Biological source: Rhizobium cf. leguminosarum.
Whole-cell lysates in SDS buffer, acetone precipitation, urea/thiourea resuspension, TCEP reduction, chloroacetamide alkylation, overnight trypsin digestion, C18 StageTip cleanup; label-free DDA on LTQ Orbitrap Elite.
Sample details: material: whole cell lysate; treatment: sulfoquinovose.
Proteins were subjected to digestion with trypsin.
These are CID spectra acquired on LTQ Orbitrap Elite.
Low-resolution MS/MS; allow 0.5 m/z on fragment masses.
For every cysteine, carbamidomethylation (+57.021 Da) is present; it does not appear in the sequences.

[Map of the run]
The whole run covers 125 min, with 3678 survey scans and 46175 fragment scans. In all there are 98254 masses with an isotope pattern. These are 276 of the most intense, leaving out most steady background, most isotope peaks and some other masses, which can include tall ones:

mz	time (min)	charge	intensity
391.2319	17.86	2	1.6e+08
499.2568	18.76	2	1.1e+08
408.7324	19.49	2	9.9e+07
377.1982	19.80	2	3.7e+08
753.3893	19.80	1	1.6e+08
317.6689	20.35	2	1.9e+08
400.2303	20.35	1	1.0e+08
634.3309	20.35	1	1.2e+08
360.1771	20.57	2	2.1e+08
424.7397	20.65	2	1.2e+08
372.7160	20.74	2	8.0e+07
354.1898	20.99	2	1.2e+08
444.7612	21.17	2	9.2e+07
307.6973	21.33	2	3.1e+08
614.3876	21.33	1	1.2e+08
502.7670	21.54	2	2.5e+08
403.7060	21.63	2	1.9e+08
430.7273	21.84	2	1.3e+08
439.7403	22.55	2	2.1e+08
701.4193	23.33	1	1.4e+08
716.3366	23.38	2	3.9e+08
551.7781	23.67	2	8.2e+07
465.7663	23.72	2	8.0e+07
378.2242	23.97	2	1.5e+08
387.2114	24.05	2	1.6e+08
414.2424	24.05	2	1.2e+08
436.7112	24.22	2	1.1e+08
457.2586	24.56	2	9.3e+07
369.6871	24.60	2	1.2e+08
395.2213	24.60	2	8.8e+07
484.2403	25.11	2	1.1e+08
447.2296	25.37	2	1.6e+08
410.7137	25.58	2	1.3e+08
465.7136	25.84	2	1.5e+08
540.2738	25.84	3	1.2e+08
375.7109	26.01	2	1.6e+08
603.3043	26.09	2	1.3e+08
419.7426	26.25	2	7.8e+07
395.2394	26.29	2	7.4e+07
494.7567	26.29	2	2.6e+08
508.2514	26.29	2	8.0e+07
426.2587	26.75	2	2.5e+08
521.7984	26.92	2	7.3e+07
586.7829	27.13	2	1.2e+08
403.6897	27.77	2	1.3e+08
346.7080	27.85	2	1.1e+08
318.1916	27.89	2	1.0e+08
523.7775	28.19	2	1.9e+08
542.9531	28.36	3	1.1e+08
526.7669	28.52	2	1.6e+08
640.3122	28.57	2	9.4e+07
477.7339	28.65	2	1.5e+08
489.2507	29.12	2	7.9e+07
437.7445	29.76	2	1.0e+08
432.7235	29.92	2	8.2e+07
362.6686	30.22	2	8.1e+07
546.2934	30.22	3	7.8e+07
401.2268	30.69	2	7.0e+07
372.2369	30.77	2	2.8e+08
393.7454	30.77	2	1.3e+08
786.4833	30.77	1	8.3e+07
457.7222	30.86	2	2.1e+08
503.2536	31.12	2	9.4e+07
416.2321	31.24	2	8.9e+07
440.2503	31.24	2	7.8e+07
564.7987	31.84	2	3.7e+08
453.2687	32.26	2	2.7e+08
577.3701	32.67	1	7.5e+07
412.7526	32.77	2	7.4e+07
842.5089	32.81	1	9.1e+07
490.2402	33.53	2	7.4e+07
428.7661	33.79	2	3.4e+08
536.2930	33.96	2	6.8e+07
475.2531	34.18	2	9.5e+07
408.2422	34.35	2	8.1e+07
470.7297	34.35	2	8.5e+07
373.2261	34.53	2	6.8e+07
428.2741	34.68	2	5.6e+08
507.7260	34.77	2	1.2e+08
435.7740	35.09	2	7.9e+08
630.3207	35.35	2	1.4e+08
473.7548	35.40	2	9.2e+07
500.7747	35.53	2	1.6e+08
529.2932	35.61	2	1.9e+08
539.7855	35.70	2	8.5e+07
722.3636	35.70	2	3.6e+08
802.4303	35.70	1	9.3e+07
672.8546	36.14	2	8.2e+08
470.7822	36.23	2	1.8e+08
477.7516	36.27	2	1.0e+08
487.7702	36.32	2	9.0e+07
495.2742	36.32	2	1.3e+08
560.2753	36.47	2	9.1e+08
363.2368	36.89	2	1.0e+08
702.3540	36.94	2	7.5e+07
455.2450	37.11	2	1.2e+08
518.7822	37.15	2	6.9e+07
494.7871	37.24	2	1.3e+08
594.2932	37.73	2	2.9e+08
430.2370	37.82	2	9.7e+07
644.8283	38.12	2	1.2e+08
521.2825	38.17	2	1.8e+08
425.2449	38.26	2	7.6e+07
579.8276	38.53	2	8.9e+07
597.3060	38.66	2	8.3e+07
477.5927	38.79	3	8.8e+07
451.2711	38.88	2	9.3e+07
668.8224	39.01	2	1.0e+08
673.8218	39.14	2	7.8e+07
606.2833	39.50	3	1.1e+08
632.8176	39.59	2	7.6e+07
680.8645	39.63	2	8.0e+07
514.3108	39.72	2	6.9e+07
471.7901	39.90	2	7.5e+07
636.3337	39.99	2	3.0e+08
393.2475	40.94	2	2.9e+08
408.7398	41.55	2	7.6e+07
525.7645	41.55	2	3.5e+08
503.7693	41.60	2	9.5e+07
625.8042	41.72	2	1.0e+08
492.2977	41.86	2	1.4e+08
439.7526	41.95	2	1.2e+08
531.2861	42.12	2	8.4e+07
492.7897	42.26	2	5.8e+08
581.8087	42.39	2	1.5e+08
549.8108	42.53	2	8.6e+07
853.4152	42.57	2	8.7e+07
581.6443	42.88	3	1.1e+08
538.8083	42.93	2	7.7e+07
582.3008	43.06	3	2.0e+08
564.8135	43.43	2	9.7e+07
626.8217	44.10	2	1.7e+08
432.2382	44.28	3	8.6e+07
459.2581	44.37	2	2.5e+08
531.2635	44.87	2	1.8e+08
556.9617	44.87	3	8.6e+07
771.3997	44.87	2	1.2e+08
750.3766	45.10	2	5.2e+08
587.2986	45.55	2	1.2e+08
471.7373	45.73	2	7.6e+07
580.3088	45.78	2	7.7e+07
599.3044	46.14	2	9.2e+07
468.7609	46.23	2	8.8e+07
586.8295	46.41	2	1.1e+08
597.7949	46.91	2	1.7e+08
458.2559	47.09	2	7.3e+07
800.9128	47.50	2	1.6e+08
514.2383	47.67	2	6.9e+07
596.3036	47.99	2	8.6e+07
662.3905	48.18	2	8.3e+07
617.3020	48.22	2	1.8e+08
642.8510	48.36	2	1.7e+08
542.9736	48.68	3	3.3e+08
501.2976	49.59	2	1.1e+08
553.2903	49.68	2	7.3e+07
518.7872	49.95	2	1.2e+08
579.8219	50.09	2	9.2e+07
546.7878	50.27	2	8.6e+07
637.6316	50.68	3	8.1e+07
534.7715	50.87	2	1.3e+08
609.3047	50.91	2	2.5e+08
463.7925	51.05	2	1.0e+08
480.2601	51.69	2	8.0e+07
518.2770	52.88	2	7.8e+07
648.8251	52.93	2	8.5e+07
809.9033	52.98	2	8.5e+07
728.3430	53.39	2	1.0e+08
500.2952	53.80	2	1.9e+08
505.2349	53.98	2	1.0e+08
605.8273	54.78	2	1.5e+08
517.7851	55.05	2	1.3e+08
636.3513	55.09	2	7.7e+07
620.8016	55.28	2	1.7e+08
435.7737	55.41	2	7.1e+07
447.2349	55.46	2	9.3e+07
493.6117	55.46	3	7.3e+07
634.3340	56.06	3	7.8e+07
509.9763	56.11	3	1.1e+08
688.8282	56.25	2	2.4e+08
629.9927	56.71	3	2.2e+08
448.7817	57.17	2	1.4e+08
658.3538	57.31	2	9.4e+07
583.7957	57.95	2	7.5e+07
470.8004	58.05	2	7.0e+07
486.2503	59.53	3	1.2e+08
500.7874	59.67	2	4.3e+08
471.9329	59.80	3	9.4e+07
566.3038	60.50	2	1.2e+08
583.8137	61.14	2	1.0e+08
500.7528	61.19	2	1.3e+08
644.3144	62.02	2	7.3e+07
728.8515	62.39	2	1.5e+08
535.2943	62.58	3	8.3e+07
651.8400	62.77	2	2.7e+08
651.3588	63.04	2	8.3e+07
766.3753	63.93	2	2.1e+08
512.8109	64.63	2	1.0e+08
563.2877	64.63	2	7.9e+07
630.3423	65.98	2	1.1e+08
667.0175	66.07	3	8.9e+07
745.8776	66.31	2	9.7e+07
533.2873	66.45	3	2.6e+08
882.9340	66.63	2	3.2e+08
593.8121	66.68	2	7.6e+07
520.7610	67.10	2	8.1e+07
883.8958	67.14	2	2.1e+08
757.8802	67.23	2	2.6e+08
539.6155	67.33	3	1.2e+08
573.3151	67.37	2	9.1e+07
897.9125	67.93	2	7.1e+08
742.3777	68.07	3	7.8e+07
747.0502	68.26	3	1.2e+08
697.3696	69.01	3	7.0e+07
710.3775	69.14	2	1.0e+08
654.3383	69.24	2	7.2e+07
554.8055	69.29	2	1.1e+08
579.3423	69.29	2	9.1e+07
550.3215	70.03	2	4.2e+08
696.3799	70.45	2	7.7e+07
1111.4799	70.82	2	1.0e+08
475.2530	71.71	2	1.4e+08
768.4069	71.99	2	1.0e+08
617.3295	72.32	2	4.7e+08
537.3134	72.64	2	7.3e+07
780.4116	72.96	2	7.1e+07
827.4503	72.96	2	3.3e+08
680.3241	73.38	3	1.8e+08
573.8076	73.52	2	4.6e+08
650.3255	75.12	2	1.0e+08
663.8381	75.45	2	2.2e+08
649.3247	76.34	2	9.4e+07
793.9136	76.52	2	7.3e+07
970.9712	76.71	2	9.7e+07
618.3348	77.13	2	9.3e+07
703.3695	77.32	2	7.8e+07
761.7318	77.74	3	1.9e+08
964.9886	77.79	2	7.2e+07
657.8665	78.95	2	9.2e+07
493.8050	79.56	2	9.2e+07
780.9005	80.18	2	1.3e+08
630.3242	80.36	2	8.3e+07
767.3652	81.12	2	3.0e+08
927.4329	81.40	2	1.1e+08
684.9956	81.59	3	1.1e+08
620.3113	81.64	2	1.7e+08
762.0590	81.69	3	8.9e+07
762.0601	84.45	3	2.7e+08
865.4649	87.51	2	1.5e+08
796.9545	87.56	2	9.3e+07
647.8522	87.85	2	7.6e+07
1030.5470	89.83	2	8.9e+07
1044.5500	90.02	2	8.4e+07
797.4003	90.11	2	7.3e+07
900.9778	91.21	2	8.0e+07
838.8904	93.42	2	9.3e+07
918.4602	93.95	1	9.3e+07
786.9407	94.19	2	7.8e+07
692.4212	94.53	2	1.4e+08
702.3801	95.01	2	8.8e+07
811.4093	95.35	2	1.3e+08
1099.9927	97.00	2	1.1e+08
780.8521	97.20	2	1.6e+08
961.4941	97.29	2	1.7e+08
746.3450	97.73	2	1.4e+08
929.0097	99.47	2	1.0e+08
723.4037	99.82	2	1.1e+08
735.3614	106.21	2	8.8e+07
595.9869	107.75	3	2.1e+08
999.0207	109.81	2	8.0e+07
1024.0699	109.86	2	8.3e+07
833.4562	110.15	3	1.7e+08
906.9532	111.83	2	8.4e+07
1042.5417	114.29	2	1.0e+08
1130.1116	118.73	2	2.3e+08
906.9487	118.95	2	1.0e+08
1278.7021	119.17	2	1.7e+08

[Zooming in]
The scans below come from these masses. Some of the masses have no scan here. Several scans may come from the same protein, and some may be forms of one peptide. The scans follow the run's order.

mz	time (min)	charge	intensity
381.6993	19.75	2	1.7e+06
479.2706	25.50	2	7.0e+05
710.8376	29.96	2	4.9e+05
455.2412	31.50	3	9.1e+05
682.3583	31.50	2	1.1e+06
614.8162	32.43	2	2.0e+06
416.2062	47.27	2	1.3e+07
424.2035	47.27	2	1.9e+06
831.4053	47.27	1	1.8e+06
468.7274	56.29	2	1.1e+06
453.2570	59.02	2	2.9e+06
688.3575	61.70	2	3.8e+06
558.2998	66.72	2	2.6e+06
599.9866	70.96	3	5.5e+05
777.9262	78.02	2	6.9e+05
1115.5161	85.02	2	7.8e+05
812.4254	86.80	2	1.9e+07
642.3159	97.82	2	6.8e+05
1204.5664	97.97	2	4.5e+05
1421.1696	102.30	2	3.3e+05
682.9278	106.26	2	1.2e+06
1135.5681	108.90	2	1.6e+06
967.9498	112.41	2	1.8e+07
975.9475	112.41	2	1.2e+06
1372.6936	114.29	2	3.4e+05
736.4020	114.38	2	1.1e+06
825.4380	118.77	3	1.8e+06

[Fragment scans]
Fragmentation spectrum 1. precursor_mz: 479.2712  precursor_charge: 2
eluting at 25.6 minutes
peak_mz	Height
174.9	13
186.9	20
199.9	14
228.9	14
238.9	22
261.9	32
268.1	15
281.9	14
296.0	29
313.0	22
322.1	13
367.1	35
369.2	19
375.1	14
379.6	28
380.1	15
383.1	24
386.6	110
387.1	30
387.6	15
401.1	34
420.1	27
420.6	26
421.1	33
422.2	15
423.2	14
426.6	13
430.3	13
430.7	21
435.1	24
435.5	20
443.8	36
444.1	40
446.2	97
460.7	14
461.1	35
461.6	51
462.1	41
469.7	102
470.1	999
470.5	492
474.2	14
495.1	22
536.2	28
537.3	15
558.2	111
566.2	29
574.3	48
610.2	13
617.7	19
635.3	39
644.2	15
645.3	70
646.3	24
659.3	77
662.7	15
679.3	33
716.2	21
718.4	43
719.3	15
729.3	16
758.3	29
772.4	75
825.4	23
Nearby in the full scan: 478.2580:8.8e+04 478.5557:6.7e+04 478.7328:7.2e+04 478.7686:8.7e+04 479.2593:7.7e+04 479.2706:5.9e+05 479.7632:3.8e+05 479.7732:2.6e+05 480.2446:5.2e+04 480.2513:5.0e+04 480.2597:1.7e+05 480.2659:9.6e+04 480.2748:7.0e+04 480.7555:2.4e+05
Likeliest peptide: QAIAQAIDK
Confidence: confident
Other contenders: -
Source protein: ABC transporter substrate-binding protein (E0H31_26820, A0A8G2IVY8, Rhizobium leguminosarum)
Matched peaks: 261.9 y2+, 296.0 b3-NH3+, 367.1 b4-NH3+, 379.6 y7++, 446.2 y4+, 470.1 p-H2O++, 495.1 b5-NH3+, 566.2 b6-NH3+, 574.3 y5+, 645.3 y6+, 646.3 y6+ 13C, 679.3 b7-NH3+, 758.3 y7+

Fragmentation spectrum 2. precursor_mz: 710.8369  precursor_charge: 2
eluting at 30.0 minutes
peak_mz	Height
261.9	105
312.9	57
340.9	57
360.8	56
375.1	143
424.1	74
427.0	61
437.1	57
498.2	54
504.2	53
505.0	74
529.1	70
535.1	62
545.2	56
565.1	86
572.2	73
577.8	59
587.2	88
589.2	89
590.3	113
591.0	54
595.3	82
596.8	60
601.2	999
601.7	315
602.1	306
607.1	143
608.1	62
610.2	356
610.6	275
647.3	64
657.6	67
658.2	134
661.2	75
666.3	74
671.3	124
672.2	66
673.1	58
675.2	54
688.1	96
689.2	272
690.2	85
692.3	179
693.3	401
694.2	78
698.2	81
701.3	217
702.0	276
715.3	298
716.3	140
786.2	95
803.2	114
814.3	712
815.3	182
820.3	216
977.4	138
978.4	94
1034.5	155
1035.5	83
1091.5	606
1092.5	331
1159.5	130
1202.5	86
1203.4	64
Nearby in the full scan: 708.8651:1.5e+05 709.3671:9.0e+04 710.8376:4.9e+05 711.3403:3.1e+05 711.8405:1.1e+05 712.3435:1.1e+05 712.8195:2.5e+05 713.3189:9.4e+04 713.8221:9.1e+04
Likeliest peptide: SNQGGYVNPELDK
Confidence: confident
Other contenders: -
Source protein: ABC transporter substrate-binding protein (E0H31_26820, A0A8G2IVY8, Rhizobium leguminosarum)
Matched peaks: 261.9 y2+, 312.9 b3-NH3+, 375.1 y3+, 427.0 b5-NH3+, 504.2 y4+, 589.2 b6-H2O+, 590.3 b6-NH3+, 601.2 y5+, 607.1 b6+, 608.1 b6+ 13C, 610.2 y11++, 688.1 b7-H2O+, 689.2 b7-NH3+, 690.2 b7-NH3+ 13C, 698.2 y6-NH3+, 702.0 p-H2O++, 715.3 y6+, 716.3 y6+ 13C, 803.2 b8-NH3+, 814.3 y7+, 815.3 y7+ 13C, 820.3 b8+, 977.4 y8+, 978.4 y8+ 13C, 1034.5 y9+, 1035.5 y9+ 13C, 1091.5 y10+, 1092.5 y10+ 13C, 1159.5 b11+, 1202.5 y11-NH3+, 1203.4 y11-NH3+ 13C

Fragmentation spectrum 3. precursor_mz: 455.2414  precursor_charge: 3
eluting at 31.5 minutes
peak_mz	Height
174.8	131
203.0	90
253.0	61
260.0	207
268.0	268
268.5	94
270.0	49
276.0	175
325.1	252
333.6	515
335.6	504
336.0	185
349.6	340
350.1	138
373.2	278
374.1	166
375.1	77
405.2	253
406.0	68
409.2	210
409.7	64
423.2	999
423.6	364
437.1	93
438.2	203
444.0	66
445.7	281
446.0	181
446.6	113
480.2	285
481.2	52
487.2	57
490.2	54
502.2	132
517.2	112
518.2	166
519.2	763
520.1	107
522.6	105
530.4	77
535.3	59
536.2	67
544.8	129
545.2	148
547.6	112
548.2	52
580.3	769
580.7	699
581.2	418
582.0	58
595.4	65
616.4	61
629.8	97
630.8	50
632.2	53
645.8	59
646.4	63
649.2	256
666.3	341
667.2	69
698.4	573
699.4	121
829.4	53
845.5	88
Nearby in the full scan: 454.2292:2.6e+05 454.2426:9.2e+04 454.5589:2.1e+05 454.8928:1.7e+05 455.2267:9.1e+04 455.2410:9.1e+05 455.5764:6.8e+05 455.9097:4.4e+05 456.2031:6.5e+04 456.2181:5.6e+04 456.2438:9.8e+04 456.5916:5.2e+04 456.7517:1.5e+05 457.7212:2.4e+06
Likeliest peptide: LRPAPYFNETR
Confidence: confident
Other contenders: -
Source protein: ABC transporter substrate-binding protein (E0H31_26820, A0A8G2IVY8, Rhizobium leguminosarum)
Matched peaks: 268.0 b5++, 270.0 b2+, 276.0 y2+, 333.6 y5++, 349.6 b6++, 405.2 y3+, 406.0 y3+ 13C, 423.2 b7++, 438.2 b4+, 480.2 b8++, 490.2 y8-H2O++, 502.2 y4-NH3+, 519.2 y4+, 520.1 y4+ 13C, 535.3 b5+, 545.2 b9++, 547.6 y9++, 595.4 b10++, 649.2 y5-NH3+, 666.3 y5+, 667.2 y5+ 13C, 698.4 b6+, 699.4 b6+ 13C, 829.4 y6+, 845.5 b7+

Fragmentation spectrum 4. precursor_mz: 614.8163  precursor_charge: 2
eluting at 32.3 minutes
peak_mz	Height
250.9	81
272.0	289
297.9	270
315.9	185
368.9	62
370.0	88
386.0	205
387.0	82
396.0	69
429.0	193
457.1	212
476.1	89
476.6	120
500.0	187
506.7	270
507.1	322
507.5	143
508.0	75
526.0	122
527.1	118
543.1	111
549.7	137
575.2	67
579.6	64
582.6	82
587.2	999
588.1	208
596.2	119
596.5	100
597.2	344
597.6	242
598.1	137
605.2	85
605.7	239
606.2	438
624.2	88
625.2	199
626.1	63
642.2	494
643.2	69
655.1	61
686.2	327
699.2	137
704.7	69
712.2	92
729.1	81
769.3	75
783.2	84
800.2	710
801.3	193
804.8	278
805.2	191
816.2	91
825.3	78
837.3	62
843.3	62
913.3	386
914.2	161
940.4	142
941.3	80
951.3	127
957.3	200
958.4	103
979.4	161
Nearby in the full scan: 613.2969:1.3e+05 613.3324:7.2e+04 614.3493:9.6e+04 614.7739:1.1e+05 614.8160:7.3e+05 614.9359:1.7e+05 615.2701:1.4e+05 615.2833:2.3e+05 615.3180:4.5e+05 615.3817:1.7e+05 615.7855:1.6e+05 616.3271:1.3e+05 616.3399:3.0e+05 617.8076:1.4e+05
Likeliest peptide: DTVLNVSNNPR
Confidence: confident
Other contenders: -
Source protein: a variant or close relative of ABC transporter substrate-binding protein (E0H31_26820, A0A8G2IVY8, Rhizobium leguminosarum)
Matched peaks: 272.0 y2+, 297.9 b3-H2O+, 315.9 b3+, 368.9 y3-NH3+, 386.0 y3+, 429.0 b4+, 457.1 y8++, 500.0 y4+, 507.1 y9++, 526.0 b5-NH3+, 543.1 b5+, 587.2 y5+, 588.1 y5+ 13C, 605.7 p-H2O++, 624.2 b6-H2O+, 625.2 b6-NH3+, 626.1 b6-NH3+ 13C, 642.2 b6+, 643.2 b6+ 13C, 686.2 y6+, 712.2 b7-NH3+, 729.1 b7+, 783.2 y7-NH3+, 800.2 y7+, 801.3 y7+ 13C, 825.3 b8-H2O+, 843.3 b8+, 913.3 y8+, 914.2 y8+ 13C, 957.3 b9+, 958.4 b9+ 13C

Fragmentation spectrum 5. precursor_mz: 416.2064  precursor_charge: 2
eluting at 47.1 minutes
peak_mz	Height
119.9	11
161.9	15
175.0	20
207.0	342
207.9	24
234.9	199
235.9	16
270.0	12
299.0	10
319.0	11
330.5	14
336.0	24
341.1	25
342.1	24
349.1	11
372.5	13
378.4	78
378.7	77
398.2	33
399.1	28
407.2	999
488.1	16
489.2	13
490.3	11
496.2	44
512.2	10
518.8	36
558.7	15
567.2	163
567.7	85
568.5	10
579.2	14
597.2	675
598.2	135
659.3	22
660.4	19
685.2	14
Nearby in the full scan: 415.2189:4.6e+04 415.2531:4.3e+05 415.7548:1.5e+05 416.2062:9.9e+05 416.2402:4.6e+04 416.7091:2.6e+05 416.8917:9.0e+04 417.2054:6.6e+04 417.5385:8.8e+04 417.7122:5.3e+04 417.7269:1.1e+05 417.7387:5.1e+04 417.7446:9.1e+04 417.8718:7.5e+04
Likeliest peptide: SFTFAMK
Confidence: confident
Other contenders: -
Source protein: Large ribosomal subunit protein uL11 (rplK, B5ZYS3, Rhizobium leguminosarum)
Matched peaks: 207.0 a2+, 234.9 b2+, 336.0 b3+, 407.2 p-H2O++, 496.2 y4+, 597.2 y5+, 598.2 y5+ 13C

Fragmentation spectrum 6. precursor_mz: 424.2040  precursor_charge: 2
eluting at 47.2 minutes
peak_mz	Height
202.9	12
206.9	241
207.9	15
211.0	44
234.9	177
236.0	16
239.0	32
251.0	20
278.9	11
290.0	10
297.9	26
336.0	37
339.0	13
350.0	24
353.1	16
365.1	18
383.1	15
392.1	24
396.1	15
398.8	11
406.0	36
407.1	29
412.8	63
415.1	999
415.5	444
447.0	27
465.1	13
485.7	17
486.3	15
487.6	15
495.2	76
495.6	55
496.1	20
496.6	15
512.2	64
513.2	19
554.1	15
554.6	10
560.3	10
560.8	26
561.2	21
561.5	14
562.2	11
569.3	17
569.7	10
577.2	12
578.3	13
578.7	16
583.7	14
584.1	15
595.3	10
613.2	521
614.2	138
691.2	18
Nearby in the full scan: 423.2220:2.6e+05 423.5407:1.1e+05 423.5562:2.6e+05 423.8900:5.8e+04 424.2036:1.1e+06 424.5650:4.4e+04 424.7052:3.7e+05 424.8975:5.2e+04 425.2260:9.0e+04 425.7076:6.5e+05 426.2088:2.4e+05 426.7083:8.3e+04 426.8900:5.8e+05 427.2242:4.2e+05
Relative to scan 5, the neutral mass is about 16.00 Da heavier. Recurring here: that scan's b2+ and b3+. Shifted by that mass: that scan's y4+ to 512.2, y5+ to 613.2.
Likeliest peptide: SFTFAM[Oxidation]K
Confidence: fairly confident
Other contenders: -
Source protein: Large ribosomal subunit protein uL11 (rplK, B5ZYS3, Rhizobium leguminosarum)
Matched peaks: 206.9 a2+, 234.9 b2+, 336.0 b3+, 415.1 p-H2O++, 495.2 y4-NH3+, 512.2 y4+, 513.2 y4+ 13C, 613.2 y5+, 614.2 y5+ 13C

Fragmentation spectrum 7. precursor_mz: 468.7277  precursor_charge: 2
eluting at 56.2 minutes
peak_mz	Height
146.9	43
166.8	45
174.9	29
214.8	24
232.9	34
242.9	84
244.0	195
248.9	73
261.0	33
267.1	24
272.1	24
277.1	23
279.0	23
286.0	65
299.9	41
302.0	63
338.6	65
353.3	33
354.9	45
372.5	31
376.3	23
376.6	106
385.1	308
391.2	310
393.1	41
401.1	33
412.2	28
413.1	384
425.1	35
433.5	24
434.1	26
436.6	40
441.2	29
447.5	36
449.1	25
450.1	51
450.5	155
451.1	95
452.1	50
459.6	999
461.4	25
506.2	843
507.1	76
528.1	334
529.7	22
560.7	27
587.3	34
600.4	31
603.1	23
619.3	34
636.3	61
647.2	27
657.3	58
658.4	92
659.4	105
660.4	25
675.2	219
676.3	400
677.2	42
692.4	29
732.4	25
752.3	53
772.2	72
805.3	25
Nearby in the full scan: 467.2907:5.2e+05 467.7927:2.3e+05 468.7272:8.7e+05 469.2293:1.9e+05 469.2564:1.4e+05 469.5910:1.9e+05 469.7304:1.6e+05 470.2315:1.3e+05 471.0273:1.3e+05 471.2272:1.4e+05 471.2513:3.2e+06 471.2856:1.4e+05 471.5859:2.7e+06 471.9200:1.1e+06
Likeliest peptide: EMGLDFPK
Confidence: confident
Other contenders: -
Source protein: GTPase Era (era, A0A1S9H5B3, Rhizobium laguerreae)
Matched peaks: 146.9 y1+, 242.9 b2-H2O+, 244.0 y2+, 261.0 b2+, 391.2 y3+, 413.1 b4-H2O+, 459.6 p-H2O++, 506.2 y4+, 507.1 y4+ 13C, 528.1 b5-H2O+, 619.3 y5+, 658.4 y6-H2O+, 675.2 b6-H2O+, 676.3 y6+, 677.2 y6+ 13C, 772.2 b7-H2O+

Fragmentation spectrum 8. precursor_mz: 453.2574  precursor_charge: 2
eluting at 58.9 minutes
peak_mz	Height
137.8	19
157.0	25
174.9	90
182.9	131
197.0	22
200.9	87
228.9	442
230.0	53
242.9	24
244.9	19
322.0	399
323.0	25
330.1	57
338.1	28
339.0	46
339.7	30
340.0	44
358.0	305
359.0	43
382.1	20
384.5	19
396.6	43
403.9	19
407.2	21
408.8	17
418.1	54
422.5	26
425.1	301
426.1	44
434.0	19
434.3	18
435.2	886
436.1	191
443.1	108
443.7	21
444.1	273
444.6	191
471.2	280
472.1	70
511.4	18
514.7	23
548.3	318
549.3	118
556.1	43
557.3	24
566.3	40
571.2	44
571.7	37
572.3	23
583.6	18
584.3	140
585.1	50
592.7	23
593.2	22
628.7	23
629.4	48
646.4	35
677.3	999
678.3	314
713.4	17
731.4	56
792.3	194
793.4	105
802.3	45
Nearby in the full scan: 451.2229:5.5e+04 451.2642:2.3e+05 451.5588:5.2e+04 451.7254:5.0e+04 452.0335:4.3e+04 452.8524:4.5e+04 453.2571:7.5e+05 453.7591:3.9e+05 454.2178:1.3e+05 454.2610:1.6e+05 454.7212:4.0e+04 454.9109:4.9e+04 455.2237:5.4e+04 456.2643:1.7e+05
Likeliest peptide: LDEIIFR
Confidence: confident
Other contenders: -
Source protein: ABC transporter substrate-binding protein (E0H31_26820, A0A8G2IVY8, Rhizobium leguminosarum)
Matched peaks: 157.0 y1-H2O+, 174.9 y1+, 200.9 a2+, 228.9 b2+, 322.0 y2+, 330.1 a3+, 358.0 b3+, 359.0 b3+ 13C, 396.6 y6++, 418.1 y3-NH3+, 435.2 y3+, 436.1 y3+ 13C, 443.1 a4+, 444.1 p-H2O++, 471.2 b4+, 472.1 b4+ 13C, 548.3 y4+, 549.3 y4+ 13C, 566.3 b5-H2O+, 584.3 b5+, 585.1 b5+ 13C, 677.3 y5+, 678.3 y5+ 13C, 731.4 b6+, 792.3 y6+, 793.4 y6+ 13C

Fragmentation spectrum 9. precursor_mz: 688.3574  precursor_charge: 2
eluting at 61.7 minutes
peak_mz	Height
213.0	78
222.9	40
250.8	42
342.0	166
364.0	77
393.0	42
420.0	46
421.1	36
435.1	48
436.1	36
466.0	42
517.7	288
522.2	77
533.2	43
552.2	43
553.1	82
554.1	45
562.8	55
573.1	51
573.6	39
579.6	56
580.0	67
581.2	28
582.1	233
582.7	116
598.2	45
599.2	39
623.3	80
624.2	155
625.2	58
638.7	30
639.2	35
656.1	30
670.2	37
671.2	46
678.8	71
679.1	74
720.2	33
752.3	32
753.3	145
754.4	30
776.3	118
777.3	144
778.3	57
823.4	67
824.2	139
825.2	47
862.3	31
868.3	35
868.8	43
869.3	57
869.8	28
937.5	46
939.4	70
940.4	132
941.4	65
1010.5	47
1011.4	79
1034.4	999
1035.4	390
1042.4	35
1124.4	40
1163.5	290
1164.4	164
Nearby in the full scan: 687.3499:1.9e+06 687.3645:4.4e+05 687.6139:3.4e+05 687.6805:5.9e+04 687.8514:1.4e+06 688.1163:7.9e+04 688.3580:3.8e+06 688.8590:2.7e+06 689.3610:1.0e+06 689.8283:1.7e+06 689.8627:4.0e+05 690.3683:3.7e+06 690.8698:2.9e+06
Likeliest peptide: VIEPLAEASFDGK
Confidence: confident
Other contenders: -
Source protein: ABC transporter substrate-binding protein (E0H31_26820, A0A8G2IVY8, Rhizobium leguminosarum)
Matched peaks: 213.0 b2+, 342.0 b3+, 466.0 y4+, 517.7 y10++, 552.2 b5+, 553.1 y5+, 582.1 y11++, 623.3 b6+, 624.2 y6+, 625.2 y6+ 13C, 638.7 y12++, 752.3 b7+, 753.3 y7+, 754.4 y7+ 13C, 823.4 b8+, 824.2 y8+, 825.2 y8+ 13C, 937.5 y9+, 1034.4 y10+, 1035.4 y10+ 13C, 1163.5 y11+, 1164.4 y11+ 13C

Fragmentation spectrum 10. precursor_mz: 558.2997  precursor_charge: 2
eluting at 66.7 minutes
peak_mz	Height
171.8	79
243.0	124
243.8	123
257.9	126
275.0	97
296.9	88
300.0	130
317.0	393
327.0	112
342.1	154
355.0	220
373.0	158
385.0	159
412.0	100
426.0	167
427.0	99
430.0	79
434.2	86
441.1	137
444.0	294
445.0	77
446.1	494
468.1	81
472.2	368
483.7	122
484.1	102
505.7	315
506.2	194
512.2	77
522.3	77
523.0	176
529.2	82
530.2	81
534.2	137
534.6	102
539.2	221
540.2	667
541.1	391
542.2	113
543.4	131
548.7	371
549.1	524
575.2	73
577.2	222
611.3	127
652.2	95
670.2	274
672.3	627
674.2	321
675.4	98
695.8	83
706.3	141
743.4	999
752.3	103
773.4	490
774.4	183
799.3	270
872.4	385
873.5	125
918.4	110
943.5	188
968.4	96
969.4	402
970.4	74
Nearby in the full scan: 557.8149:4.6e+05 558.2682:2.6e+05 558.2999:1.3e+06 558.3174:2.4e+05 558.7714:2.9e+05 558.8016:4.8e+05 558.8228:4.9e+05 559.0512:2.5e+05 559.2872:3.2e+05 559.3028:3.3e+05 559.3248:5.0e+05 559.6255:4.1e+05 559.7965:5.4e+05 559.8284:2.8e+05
Likeliest peptide: GDAEAILEGLK
Confidence: confident
Other contenders: -
Source protein: GTPase Era (era, A0A1S9H5B3, Rhizobium laguerreae)
Matched peaks: 317.0 y3+, 355.0 b4-H2O+, 373.0 b4+, 426.0 b5-H2O+, 444.0 b5+, 445.0 b5+ 13C, 446.1 y4+, 472.2 y9++, 539.2 b6-H2O+, 549.1 p-H2O++, 652.2 b7-H2O+, 670.2 b7+, 672.3 y6+, 743.4 y7+, 799.3 b8+, 872.4 y8+, 873.5 y8+ 13C, 943.5 y9+, 969.4 b10+, 970.4 b10+ 13C

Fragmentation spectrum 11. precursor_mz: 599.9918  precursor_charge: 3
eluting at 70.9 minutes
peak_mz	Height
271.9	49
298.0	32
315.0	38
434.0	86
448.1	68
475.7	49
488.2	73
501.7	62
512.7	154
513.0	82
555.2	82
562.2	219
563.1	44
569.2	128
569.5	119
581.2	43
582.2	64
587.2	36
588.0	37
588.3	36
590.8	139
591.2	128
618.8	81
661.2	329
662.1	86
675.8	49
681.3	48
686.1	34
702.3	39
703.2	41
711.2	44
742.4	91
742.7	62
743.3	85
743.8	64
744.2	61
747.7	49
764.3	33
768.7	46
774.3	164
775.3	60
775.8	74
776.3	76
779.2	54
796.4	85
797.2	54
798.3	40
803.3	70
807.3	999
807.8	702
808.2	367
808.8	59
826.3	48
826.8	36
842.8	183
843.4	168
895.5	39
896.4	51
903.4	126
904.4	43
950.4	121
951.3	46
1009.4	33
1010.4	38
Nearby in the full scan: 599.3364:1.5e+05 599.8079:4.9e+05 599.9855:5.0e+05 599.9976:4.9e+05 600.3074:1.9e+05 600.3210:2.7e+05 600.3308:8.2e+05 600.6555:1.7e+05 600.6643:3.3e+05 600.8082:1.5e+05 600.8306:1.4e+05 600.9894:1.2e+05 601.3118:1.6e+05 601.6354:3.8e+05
Likeliest peptide: no confident match

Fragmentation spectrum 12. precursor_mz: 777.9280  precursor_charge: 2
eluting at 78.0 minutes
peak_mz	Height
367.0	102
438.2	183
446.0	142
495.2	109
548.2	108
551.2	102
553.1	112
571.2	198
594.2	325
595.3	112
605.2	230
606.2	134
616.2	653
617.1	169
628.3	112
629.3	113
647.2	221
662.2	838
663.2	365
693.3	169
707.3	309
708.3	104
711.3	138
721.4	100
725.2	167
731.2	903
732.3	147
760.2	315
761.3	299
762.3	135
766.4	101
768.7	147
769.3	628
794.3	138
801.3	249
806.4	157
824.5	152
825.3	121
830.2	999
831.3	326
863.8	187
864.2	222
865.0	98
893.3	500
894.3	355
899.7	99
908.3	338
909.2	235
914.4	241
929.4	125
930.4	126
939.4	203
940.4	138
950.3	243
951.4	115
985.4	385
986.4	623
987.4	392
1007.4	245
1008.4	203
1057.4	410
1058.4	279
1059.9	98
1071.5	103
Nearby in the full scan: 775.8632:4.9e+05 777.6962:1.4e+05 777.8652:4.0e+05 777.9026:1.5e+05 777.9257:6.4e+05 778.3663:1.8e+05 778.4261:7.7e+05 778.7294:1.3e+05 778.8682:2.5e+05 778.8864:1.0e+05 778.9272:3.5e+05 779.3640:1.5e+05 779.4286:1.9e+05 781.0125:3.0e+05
Likeliest peptide: IALSIAGVVDPDTQR
Confidence: confident
Other contenders: -
Source protein: N-acetylglucosamine kinase (DLJ82_2438, A0A2Z4YF70, Rhizobium leguminosarum)
Matched peaks: 551.2 b6-H2O+, 616.2 y5+, 617.1 y5+ 13C, 629.3 y12++, 707.3 b8-H2O+, 708.3 b8-H2O+ 13C, 721.4 y14++, 731.2 y6+, 732.3 y6+ 13C, 806.4 b9-H2O+, 824.5 b9+, 830.2 y7+, 831.3 y7+ 13C, 929.4 y8+, 939.4 b10+, 940.4 b10+ 13C, 986.4 y9+, 987.4 y9+ 13C, 1057.4 y10+, 1058.4 y10+ 13C

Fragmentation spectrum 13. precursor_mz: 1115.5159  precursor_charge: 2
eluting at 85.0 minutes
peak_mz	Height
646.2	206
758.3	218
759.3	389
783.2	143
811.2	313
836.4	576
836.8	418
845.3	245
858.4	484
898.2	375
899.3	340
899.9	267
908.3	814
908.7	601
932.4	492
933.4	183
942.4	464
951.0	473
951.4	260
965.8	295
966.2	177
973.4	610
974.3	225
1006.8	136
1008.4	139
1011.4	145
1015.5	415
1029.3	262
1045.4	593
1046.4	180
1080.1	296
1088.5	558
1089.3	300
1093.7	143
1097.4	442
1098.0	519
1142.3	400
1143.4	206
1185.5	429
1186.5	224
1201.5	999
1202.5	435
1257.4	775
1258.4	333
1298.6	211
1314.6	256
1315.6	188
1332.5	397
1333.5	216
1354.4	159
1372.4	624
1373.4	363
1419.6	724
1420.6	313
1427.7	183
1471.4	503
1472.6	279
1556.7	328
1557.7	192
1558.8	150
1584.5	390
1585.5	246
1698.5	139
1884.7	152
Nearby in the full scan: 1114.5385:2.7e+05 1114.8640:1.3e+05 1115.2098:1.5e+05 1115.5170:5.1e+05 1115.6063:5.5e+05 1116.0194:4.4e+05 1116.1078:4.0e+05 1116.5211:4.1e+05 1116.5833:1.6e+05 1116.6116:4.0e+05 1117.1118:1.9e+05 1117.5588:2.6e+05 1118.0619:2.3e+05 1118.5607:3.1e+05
Likeliest peptide: unidentified

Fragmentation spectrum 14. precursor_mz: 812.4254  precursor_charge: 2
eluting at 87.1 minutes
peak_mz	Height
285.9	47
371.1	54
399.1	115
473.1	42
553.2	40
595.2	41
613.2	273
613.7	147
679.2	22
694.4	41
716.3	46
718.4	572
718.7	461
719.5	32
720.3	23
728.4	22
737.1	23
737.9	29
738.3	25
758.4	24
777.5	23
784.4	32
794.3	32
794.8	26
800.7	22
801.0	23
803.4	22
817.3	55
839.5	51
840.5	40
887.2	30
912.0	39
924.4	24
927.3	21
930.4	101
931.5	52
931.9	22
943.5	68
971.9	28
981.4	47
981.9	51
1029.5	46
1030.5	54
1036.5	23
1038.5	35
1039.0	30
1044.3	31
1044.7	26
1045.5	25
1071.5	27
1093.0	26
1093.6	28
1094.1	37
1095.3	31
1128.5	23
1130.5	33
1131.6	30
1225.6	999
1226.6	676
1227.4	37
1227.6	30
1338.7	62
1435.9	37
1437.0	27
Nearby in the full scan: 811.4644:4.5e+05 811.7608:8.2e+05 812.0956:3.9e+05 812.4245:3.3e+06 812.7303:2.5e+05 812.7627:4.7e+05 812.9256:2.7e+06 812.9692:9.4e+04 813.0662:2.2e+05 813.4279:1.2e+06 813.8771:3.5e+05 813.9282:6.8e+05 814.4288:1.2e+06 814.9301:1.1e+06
Likeliest peptide: GMPIPVVITYYQDK
Confidence: confident
Other contenders: -
Source protein: Large ribosomal subunit protein uL11 (rplK, B5ZYS3, Rhizobium leguminosarum)
Matched peaks: 371.1 a4+, 399.1 b4+, 553.2 y4+, 595.2 b6+, 613.2 y10++, 694.4 b7+, 716.3 y5+, 718.4 y12++, 803.4 p-H2O++, 817.3 y6+, 930.4 y7+, 931.5 y7+ 13C, 1029.5 y8+, 1071.5 b10+, 1128.5 y9+, 1225.6 y10+, 1226.6 y10+ 13C, 1338.7 y11+

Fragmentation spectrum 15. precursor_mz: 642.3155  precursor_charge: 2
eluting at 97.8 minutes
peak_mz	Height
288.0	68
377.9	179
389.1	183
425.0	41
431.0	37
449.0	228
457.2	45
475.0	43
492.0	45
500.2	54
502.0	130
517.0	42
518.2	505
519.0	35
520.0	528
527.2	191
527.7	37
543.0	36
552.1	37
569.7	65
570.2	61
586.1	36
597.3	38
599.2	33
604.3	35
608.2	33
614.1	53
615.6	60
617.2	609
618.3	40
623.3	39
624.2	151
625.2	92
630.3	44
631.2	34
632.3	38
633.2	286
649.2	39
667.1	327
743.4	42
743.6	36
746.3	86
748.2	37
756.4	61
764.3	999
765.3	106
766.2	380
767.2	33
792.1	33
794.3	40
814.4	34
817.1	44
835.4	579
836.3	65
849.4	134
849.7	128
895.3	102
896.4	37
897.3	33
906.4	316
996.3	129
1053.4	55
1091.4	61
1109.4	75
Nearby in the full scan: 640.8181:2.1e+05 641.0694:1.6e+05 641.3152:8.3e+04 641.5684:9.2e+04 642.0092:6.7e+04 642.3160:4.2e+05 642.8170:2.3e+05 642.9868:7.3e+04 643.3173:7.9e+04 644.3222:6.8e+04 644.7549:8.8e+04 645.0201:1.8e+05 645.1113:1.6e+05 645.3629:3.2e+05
Likeliest peptide: DDFAAFVETLR
Confidence: confident
Other contenders: -
Source protein: N-acetylglucosamine kinase (DLJ82_2438, A0A2Z4YF70, Rhizobium leguminosarum)
Matched peaks: 288.0 y2+, 377.9 b3+, 389.1 y3+, 431.0 b4-H2O+, 449.0 b4+, 492.0 a5+, 500.2 y4-H2O+, 502.0 b5-H2O+, 518.2 y4+, 519.0 y4+ 13C, 520.0 b5+, 527.2 y9++, 599.2 y5-H2O+, 617.2 y5+, 618.3 y5+ 13C, 633.2 p-H2O++, 649.2 b6-H2O+, 667.1 b6+, 746.3 y6-H2O+, 748.2 b7-H2O+, 764.3 y6+, 765.3 y6+ 13C, 766.2 b7+, 767.2 b7+ 13C, 835.4 y7+, 836.3 y7+ 13C, 895.3 b8+, 896.4 b8+ 13C, 906.4 y8+, 996.3 b9+, 1053.4 y9+, 1091.4 b10-H2O+, 1109.4 b10+

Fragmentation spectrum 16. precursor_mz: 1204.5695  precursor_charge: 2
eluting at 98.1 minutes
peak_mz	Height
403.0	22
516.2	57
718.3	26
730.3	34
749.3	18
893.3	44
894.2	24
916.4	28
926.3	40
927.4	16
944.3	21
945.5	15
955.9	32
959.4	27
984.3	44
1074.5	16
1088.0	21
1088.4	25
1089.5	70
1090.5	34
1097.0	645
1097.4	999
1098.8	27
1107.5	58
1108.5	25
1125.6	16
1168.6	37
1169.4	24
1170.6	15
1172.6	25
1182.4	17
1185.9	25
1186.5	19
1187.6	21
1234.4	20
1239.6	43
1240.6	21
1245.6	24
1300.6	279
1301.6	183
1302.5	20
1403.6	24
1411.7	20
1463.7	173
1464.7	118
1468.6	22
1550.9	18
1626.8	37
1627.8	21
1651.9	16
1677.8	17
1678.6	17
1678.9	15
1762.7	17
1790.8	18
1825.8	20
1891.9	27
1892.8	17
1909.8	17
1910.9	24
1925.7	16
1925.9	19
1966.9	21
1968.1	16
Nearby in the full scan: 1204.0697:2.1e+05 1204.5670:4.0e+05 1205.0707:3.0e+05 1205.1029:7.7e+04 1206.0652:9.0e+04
Likeliest peptide: TLPEGPWYYPEDQISDLPMR picked at isotope +1
Confidence: confident
Other contenders: -
Source protein: GTPase Era (era, A0A1S9H5B3, Rhizobium laguerreae)
Matched peaks: 516.2 y4+, 718.3 y6+, 916.4 a8+, 926.3 b8-H2O+, 927.4 b8-H2O+ 13C, 944.3 b8+, 959.4 y8+, 1074.5 y9+, 1088.0 y18-H2O++, 1089.5 b9-H2O+, 1097.4 y18++, 1107.5 b9+, 1108.5 b9+ 13C, 1300.6 y11+, 1301.6 y11+ 13C, 1463.7 y12+, 1464.7 y12+ 13C, 1626.8 y13+, 1627.8 y13+ 13C, 1966.9 y16+, 1968.1 y16+ 13C

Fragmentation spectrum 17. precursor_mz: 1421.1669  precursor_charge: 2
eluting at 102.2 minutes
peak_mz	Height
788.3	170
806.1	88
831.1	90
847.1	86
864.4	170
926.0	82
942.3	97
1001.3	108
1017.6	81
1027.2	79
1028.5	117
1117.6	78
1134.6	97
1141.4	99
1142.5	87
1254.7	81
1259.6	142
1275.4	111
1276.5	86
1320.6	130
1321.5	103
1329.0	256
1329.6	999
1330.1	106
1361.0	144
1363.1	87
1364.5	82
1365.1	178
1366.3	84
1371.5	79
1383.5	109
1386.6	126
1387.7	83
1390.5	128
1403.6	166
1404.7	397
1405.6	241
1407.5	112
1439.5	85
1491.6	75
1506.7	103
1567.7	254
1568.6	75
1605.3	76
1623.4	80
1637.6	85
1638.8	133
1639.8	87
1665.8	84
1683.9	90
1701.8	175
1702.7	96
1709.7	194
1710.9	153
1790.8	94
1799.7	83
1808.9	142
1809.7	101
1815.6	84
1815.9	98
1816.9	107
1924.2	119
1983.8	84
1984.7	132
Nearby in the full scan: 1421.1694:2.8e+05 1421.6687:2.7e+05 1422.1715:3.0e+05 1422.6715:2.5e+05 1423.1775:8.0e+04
Likeliest peptide: NAPQFYTPDVAAYDFNPAAANDILDK
Confidence: fairly confident
Other contenders: -
Source protein: ABC transporter substrate-binding protein (E0H31_26820, A0A8G2IVY8, Rhizobium leguminosarum)
Matched peaks: 788.3 y7+, 1027.2 y10+, 1141.4 y11+, 1142.5 y11+ 13C, 1275.4 b12+, 1276.5 b12+ 13C, 1386.6 y13-NH3+, 1387.7 y13-NH3+ 13C, 1403.6 y13+, 1637.6 y15+, 1790.8 y17-NH3+

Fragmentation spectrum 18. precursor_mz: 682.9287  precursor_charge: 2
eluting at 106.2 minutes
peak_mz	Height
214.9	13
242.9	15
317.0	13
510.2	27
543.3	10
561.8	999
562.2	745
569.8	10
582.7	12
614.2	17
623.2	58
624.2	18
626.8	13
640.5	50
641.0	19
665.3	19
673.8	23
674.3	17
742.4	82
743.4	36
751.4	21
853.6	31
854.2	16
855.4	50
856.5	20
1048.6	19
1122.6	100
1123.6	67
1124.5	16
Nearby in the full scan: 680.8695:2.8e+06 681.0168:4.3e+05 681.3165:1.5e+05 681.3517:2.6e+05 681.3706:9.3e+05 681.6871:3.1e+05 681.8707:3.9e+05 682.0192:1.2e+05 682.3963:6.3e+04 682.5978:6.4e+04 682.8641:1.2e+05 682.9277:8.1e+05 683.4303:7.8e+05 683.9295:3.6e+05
Likeliest peptide: IEPGLIGAALLGLK
Confidence: confident
Other contenders: -
Source protein: N-acetylglucosamine kinase (DLJ82_2438, A0A2Z4YF70, Rhizobium leguminosarum)
Matched peaks: 510.2 b5+, 543.3 y5+, 561.8 y12++, 623.2 b6+, 624.2 b6+ 13C, 673.8 p-H2O++, 742.4 y8+, 743.4 y8+ 13C, 751.4 b8+, 855.4 y9+, 856.5 y9+ 13C, 1048.6 b11+, 1122.6 y12+, 1123.6 y12+ 13C

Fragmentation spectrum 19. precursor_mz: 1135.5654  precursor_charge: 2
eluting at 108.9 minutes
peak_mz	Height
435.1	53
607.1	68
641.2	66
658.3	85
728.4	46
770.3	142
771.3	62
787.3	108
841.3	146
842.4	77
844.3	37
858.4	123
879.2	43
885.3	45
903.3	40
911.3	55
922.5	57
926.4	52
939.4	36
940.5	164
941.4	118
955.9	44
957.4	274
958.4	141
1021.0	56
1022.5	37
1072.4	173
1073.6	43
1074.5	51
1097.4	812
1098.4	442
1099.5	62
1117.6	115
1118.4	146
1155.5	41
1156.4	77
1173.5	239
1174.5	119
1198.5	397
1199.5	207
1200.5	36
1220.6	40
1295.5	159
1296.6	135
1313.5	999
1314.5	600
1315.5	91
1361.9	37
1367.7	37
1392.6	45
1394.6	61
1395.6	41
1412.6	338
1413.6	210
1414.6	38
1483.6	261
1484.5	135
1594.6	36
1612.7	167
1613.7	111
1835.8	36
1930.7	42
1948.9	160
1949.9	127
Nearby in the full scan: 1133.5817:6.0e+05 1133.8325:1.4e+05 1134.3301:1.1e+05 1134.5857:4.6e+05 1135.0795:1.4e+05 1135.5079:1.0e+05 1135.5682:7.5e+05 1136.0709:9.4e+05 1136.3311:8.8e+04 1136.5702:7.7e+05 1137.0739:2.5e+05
Likeliest peptide: LVFANLEAVDTPDDYTAIFR
Confidence: confident
Other contenders: -
Source protein: ABC transporter substrate-binding protein (E0H31_26820, A0A8G2IVY8, Rhizobium leguminosarum)
Matched peaks: 435.1 y3+, 641.2 b6-NH3+, 658.3 b6+, 770.3 y6+ or b7-NH3+, 787.3 b7+, 841.3 b8-NH3+, 842.4 b8-NH3+ 13C, 858.4 b8+, 885.3 y7+, 939.4 b9-H2O+, 940.5 b9-NH3+, 941.4 b9-NH3+ 13C, 955.9 y17++, 957.4 b9+, 958.4 b9+ 13C, 1072.4 b10+, 1073.6 b10+ 13C, 1097.4 y9+, 1098.4 y9+ 13C, 1155.5 b11-H2O+, 1156.4 b11-NH3+, 1173.5 b11+, 1174.5 b11+ 13C, 1198.5 y10+, 1199.5 y10+ 13C, 1295.5 y11-H2O+, 1296.6 y11-H2O+ 13C, 1313.5 y11+, 1314.5 y11+ 13C, 1367.7 b13-H2O+, 1394.6 y12-H2O+, 1412.6 y12+, 1413.6 y12+ 13C, 1483.6 y13+, 1484.5 y13+ 13C, 1594.6 y14-H2O+, 1612.7 y14+, 1613.7 y14+ 13C, 1835.8 b17+, 1930.7 b18-H2O+, 1948.9 b18+, 1949.9 b18+ 13C

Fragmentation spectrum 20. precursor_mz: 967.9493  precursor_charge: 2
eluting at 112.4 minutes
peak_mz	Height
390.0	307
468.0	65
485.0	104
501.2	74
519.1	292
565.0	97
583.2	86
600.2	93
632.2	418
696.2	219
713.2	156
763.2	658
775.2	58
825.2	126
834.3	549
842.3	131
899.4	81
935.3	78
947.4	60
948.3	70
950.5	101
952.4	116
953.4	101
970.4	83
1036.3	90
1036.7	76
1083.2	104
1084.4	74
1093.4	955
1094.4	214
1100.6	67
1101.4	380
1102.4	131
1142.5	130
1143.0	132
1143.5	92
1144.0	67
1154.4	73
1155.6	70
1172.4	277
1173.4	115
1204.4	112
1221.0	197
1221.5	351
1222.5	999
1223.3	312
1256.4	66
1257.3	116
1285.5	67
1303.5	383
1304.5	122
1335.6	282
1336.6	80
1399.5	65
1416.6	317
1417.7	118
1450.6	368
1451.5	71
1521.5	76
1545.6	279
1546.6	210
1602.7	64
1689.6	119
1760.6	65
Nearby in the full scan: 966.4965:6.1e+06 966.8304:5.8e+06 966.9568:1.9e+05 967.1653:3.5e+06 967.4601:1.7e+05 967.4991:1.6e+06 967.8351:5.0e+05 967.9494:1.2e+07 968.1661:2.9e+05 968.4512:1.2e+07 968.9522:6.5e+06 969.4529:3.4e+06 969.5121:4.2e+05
Likeliest peptide: DLNAADIEGAMAMIEGSAR
Confidence: confident
Other contenders: -
Source protein: Large ribosomal subunit protein uL11 (rplK, B5ZYS3, Rhizobium leguminosarum)
Matched peaks: 390.0 y4+, 468.0 b5-NH3+, 485.0 b5+, 501.2 y5-H2O+, 519.1 y5+, 583.2 b6-NH3+, 600.2 b6+, 632.2 y6+, 696.2 b7-NH3+, 713.2 b7+, 763.2 y7+, 825.2 b8-NH3+, 834.3 y8+, 842.3 b8+, 899.4 b9+, 947.4 y9-H2O+, 948.3 y9-NH3+, 952.4 b10-H2O+, 970.4 b10+, 1036.3 y10+, 1093.4 y11+, 1094.4 y11+ 13C, 1101.4 b11+, 1102.4 b11+ 13C, 1154.4 b12-H2O+, 1172.4 b12+, 1173.4 b12+ 13C, 1204.4 y12-H2O+, 1222.5 y12+, 1223.3 y12+ 13C, 1285.5 b13-H2O+, 1303.5 b13+, 1304.5 b13+ 13C, 1335.6 y13+, 1336.6 y13+ 13C, 1399.5 b14-NH3+, 1416.6 b14+, 1417.7 b14+ 13C, 1450.6 y14+, 1451.5 y14+ 13C, 1521.5 y15+, 1545.6 b15+, 1546.6 b15+ 13C, 1602.7 b16+, 1689.6 b17+, 1760.6 b18+

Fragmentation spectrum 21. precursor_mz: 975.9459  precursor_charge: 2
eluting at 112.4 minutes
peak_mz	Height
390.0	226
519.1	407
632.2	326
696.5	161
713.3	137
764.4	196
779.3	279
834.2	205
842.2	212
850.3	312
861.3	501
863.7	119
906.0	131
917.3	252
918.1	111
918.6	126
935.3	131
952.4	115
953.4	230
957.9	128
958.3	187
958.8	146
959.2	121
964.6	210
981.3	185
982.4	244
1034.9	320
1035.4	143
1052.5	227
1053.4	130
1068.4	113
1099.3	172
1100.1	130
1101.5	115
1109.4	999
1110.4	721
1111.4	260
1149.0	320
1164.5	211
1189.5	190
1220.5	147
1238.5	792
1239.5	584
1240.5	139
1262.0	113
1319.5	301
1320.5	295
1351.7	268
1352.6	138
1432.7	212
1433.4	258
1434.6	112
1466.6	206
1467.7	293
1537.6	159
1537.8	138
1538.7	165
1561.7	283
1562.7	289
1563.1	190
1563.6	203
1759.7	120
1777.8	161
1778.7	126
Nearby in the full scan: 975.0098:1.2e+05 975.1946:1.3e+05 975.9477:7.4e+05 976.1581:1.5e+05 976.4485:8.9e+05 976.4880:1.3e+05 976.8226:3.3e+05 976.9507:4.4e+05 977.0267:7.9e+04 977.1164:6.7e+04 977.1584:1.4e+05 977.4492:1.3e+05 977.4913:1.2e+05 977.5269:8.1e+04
Compared with scan 20, the neutral mass is about 15.99 Da heavier. The peaks in common include that scan's b7+, b8+, b11+, y4+, y5+ and y6+. Moved by the same mass: that scan's b13+ to 1319.5, b14+ to 1432.7, b15+ to 1561.7, y7+ to 779.3, y8+ to 850.3.
Likeliest peptide: DLNAADIEGAMAM[Oxidation]IEGSAR
Confidence: confident
Other contenders: -
Source protein: Large ribosomal subunit protein uL11 (rplK, B5ZYS3, Rhizobium leguminosarum)
Matched peaks: 390.0 y4+, 519.1 y5+, 632.2 y6+, 713.3 b7+, 779.3 y7+, 842.2 b8+, 850.3 y8+, 918.6 y18++, 952.4 b10-H2O+, 953.4 b10-NH3+, 981.3 y9+, 1035.4 y10-NH3+, 1052.5 y10+, 1053.4 y10+ 13C, 1101.5 b11+, 1109.4 y11+, 1110.4 y11+ 13C, 1220.5 y12-H2O+, 1238.5 y12+, 1239.5 y12+ 13C, 1319.5 b13+, 1320.5 b13+ 13C, 1351.7 y13+, 1352.6 y13+ 13C, 1432.7 b14+, 1466.6 y14+, 1537.6 y15+, 1561.7 b15+, 1562.7 b15+ 13C, 1759.7 b18-NH3+

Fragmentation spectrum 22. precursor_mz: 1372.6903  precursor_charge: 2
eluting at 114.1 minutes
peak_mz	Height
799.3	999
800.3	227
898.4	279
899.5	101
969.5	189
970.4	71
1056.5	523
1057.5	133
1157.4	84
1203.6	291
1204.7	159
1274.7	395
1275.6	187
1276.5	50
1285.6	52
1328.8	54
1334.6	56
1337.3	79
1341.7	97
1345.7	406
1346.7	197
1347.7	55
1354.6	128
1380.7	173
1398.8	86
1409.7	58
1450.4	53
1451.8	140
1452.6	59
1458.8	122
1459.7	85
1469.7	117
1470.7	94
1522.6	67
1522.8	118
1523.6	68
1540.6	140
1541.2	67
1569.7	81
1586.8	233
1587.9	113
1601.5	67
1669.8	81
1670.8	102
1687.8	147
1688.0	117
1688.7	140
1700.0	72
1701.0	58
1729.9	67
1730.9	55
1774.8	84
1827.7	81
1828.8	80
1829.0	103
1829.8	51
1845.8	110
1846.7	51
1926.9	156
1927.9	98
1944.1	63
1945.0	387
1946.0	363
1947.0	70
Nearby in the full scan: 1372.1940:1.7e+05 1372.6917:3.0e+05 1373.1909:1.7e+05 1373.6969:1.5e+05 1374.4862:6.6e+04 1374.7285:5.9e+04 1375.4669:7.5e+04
Likeliest peptide: ESAGAALEADEIQLAAFSAVPLADLDR picked at isotope +1
Confidence: tentative
Other contenders: EAAGSALEADEIQLAAFSAVPLADLDR picked at isotope +1 (doubtful)
The evidence is split between these peptides.
Source protein: ABC transporter substrate-binding protein (E0H31_26820, A0A8G2IVY8, Rhizobium leguminosarum), if the peptide is right
Matched peaks (best match): 799.3 y7+, 800.3 b9+, 898.4 y8+, 899.5 y8+ 13C, 969.5 y9+, 970.4 y9+ 13C, 1056.5 y10+, 1057.5 y10+ 13C, 1157.4 b12+, 1203.6 y11+, 1204.7 y11+ 13C, 1274.7 y12+, 1275.6 y12+ 13C, 1285.6 b13+, 1345.7 y13+, 1346.7 y13+ 13C, 1380.7 b14-H2O+, 1451.8 b15-H2O+, 1458.8 y14+, 1459.7 y14+ 13C, 1469.7 b15+, 1470.7 b15+ 13C, 1522.6 b16-H2O+, 1540.6 b16+, 1569.7 y15-NH3+, 1586.8 y15+, 1587.9 y15+ 13C, 1669.8 b17-H2O+, 1670.8 b17-NH3+, 1687.8 b17+, 1700.0 y16+, 1701.0 y16+ 13C, 1774.8 b18+, 1829.0 y17+, 1845.8 b19+, 1846.7 b19+ 13C, 1926.9 b20-H2O+, 1944.1 y18+, 1945.0 b20+, 1946.0 b20+ 13C

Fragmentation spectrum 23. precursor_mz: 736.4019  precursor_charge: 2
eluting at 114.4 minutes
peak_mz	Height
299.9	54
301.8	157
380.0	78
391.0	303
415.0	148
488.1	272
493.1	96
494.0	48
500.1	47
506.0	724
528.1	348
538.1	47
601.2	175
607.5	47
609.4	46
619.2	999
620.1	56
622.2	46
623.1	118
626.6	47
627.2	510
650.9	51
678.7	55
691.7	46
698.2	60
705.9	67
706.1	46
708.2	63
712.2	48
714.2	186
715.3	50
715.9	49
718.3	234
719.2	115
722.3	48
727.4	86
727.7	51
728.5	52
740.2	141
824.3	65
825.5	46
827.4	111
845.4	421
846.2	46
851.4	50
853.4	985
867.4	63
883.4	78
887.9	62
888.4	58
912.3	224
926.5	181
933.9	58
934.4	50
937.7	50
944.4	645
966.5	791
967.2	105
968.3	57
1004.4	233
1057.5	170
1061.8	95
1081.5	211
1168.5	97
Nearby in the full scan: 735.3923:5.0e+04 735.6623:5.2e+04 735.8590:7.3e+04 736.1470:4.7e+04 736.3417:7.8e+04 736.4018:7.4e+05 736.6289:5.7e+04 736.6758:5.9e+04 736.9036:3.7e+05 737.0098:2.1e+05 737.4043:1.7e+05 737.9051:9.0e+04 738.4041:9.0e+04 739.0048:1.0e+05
Likeliest peptide: DADLIVLLIDSER
Confidence: confident
Other contenders: -
Source protein: GTPase Era (era, A0A1S9H5B3, Rhizobium laguerreae)
Matched peaks: 301.8 b3+, 391.0 y3+, 415.0 b4+, 488.1 y4-H2O+, 500.1 a5+, 506.0 y4+, 528.1 b5+, 601.2 y5-H2O+, 619.2 y5+, 620.1 y5+ 13C, 627.2 b6+, 714.2 y6-H2O+, 722.3 b7-H2O+, 727.4 p-H2O++, 740.2 b7+, 827.4 y7-H2O+, 845.4 y7+, 846.2 y7+ 13C, 853.4 b8+, 944.4 y8+, 966.5 b9+, 1057.5 y9+, 1081.5 b10+, 1168.5 b11+

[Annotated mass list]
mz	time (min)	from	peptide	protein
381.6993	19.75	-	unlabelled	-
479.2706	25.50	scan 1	QAIAQAIDK	ABC transporter substrate-binding protein (A0A8G2IVY8)
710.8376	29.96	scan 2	SNQGGYVNPELDK	ABC transporter substrate-binding protein (A0A8G2IVY8)
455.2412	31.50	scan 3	LRPAPYFNETR	ABC transporter substrate-binding protein (A0A8G2IVY8)
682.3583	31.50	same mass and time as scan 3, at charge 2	LRPAPYFNETR	ABC transporter substrate-binding protein (A0A8G2IVY8)
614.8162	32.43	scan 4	DTVLNVSNNPR	a variant or close relative of ABC transporter substrate-binding protein (A0A8G2IVY8)
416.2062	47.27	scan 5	SFTFAMK	rplK
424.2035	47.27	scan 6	SFTFAM[Oxidation]K	rplK
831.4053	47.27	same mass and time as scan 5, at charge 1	SFTFAMK	rplK
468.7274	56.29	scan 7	EMGLDFPK	era
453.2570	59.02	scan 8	LDEIIFR	ABC transporter substrate-binding protein (A0A8G2IVY8)
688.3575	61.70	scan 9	VIEPLAEASFDGK	ABC transporter substrate-binding protein (A0A8G2IVY8)
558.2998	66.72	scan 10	GDAEAILEGLK	era
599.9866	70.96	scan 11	unlabelled	-
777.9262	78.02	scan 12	IALSIAGVVDPDTQR	N-acetylglucosamine kinase (A0A2Z4YF70)
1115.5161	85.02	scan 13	unlabelled	-
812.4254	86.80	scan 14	GMPIPVVITYYQDK	rplK
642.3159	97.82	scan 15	DDFAAFVETLR	N-acetylglucosamine kinase (A0A2Z4YF70)
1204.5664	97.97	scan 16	TLPEGPWYYPEDQISDLPMR picked at isotope +1	era
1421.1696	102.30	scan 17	NAPQFYTPDVAAYDFNPAAANDILDK	ABC transporter substrate-binding protein (A0A8G2IVY8)
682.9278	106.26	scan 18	IEPGLIGAALLGLK	N-acetylglucosamine kinase (A0A2Z4YF70)
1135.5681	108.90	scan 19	LVFANLEAVDTPDDYTAIFR	ABC transporter substrate-binding protein (A0A8G2IVY8)
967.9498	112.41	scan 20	DLNAADIEGAMAMIEGSAR	rplK
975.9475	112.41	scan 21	DLNAADIEGAMAM[Oxidation]IEGSAR	rplK
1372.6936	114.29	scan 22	ESAGAALEADEIQLAAFSAVPLADLDR picked at isotope +1 (uncertain)	ABC transporter substrate-binding protein (A0A8G2IVY8), if the peptide is right
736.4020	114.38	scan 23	DADLIVLLIDSER	era
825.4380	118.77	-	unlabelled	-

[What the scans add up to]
- Scans 1, 2, 3, 4, 8, 9, 17 and 19: 8 peptides of ABC transporter substrate-binding protein (E0H31_26820, A0A8G2IVY8, Rhizobium leguminosarum) or of its close relatives. Scan 22 may belong here too.
- Scans 5, 6, 14, 20 and 21: 3 peptides of Large ribosomal subunit protein uL11 (rplK, B5ZYS3, Rhizobium leguminosarum). These scans cover residues 52-72 and 117-135 of its 143 residues.
- Scans 7, 10, 16 and 23: 4 peptides of GTPase Era (era, A0A1S9H5B3, Rhizobium laguerreae). These scans cover residues 100-112, 116-126, 184-203 and 306-313 of its 313 residues.
- Scans 12, 15 and 18: 3 peptides of N-acetylglucosamine kinase (DLJ82_2438, A0A2Z4YF70, Rhizobium leguminosarum). These scans cover residues 95-105, 118-132 and 347-360 of its 364 residues.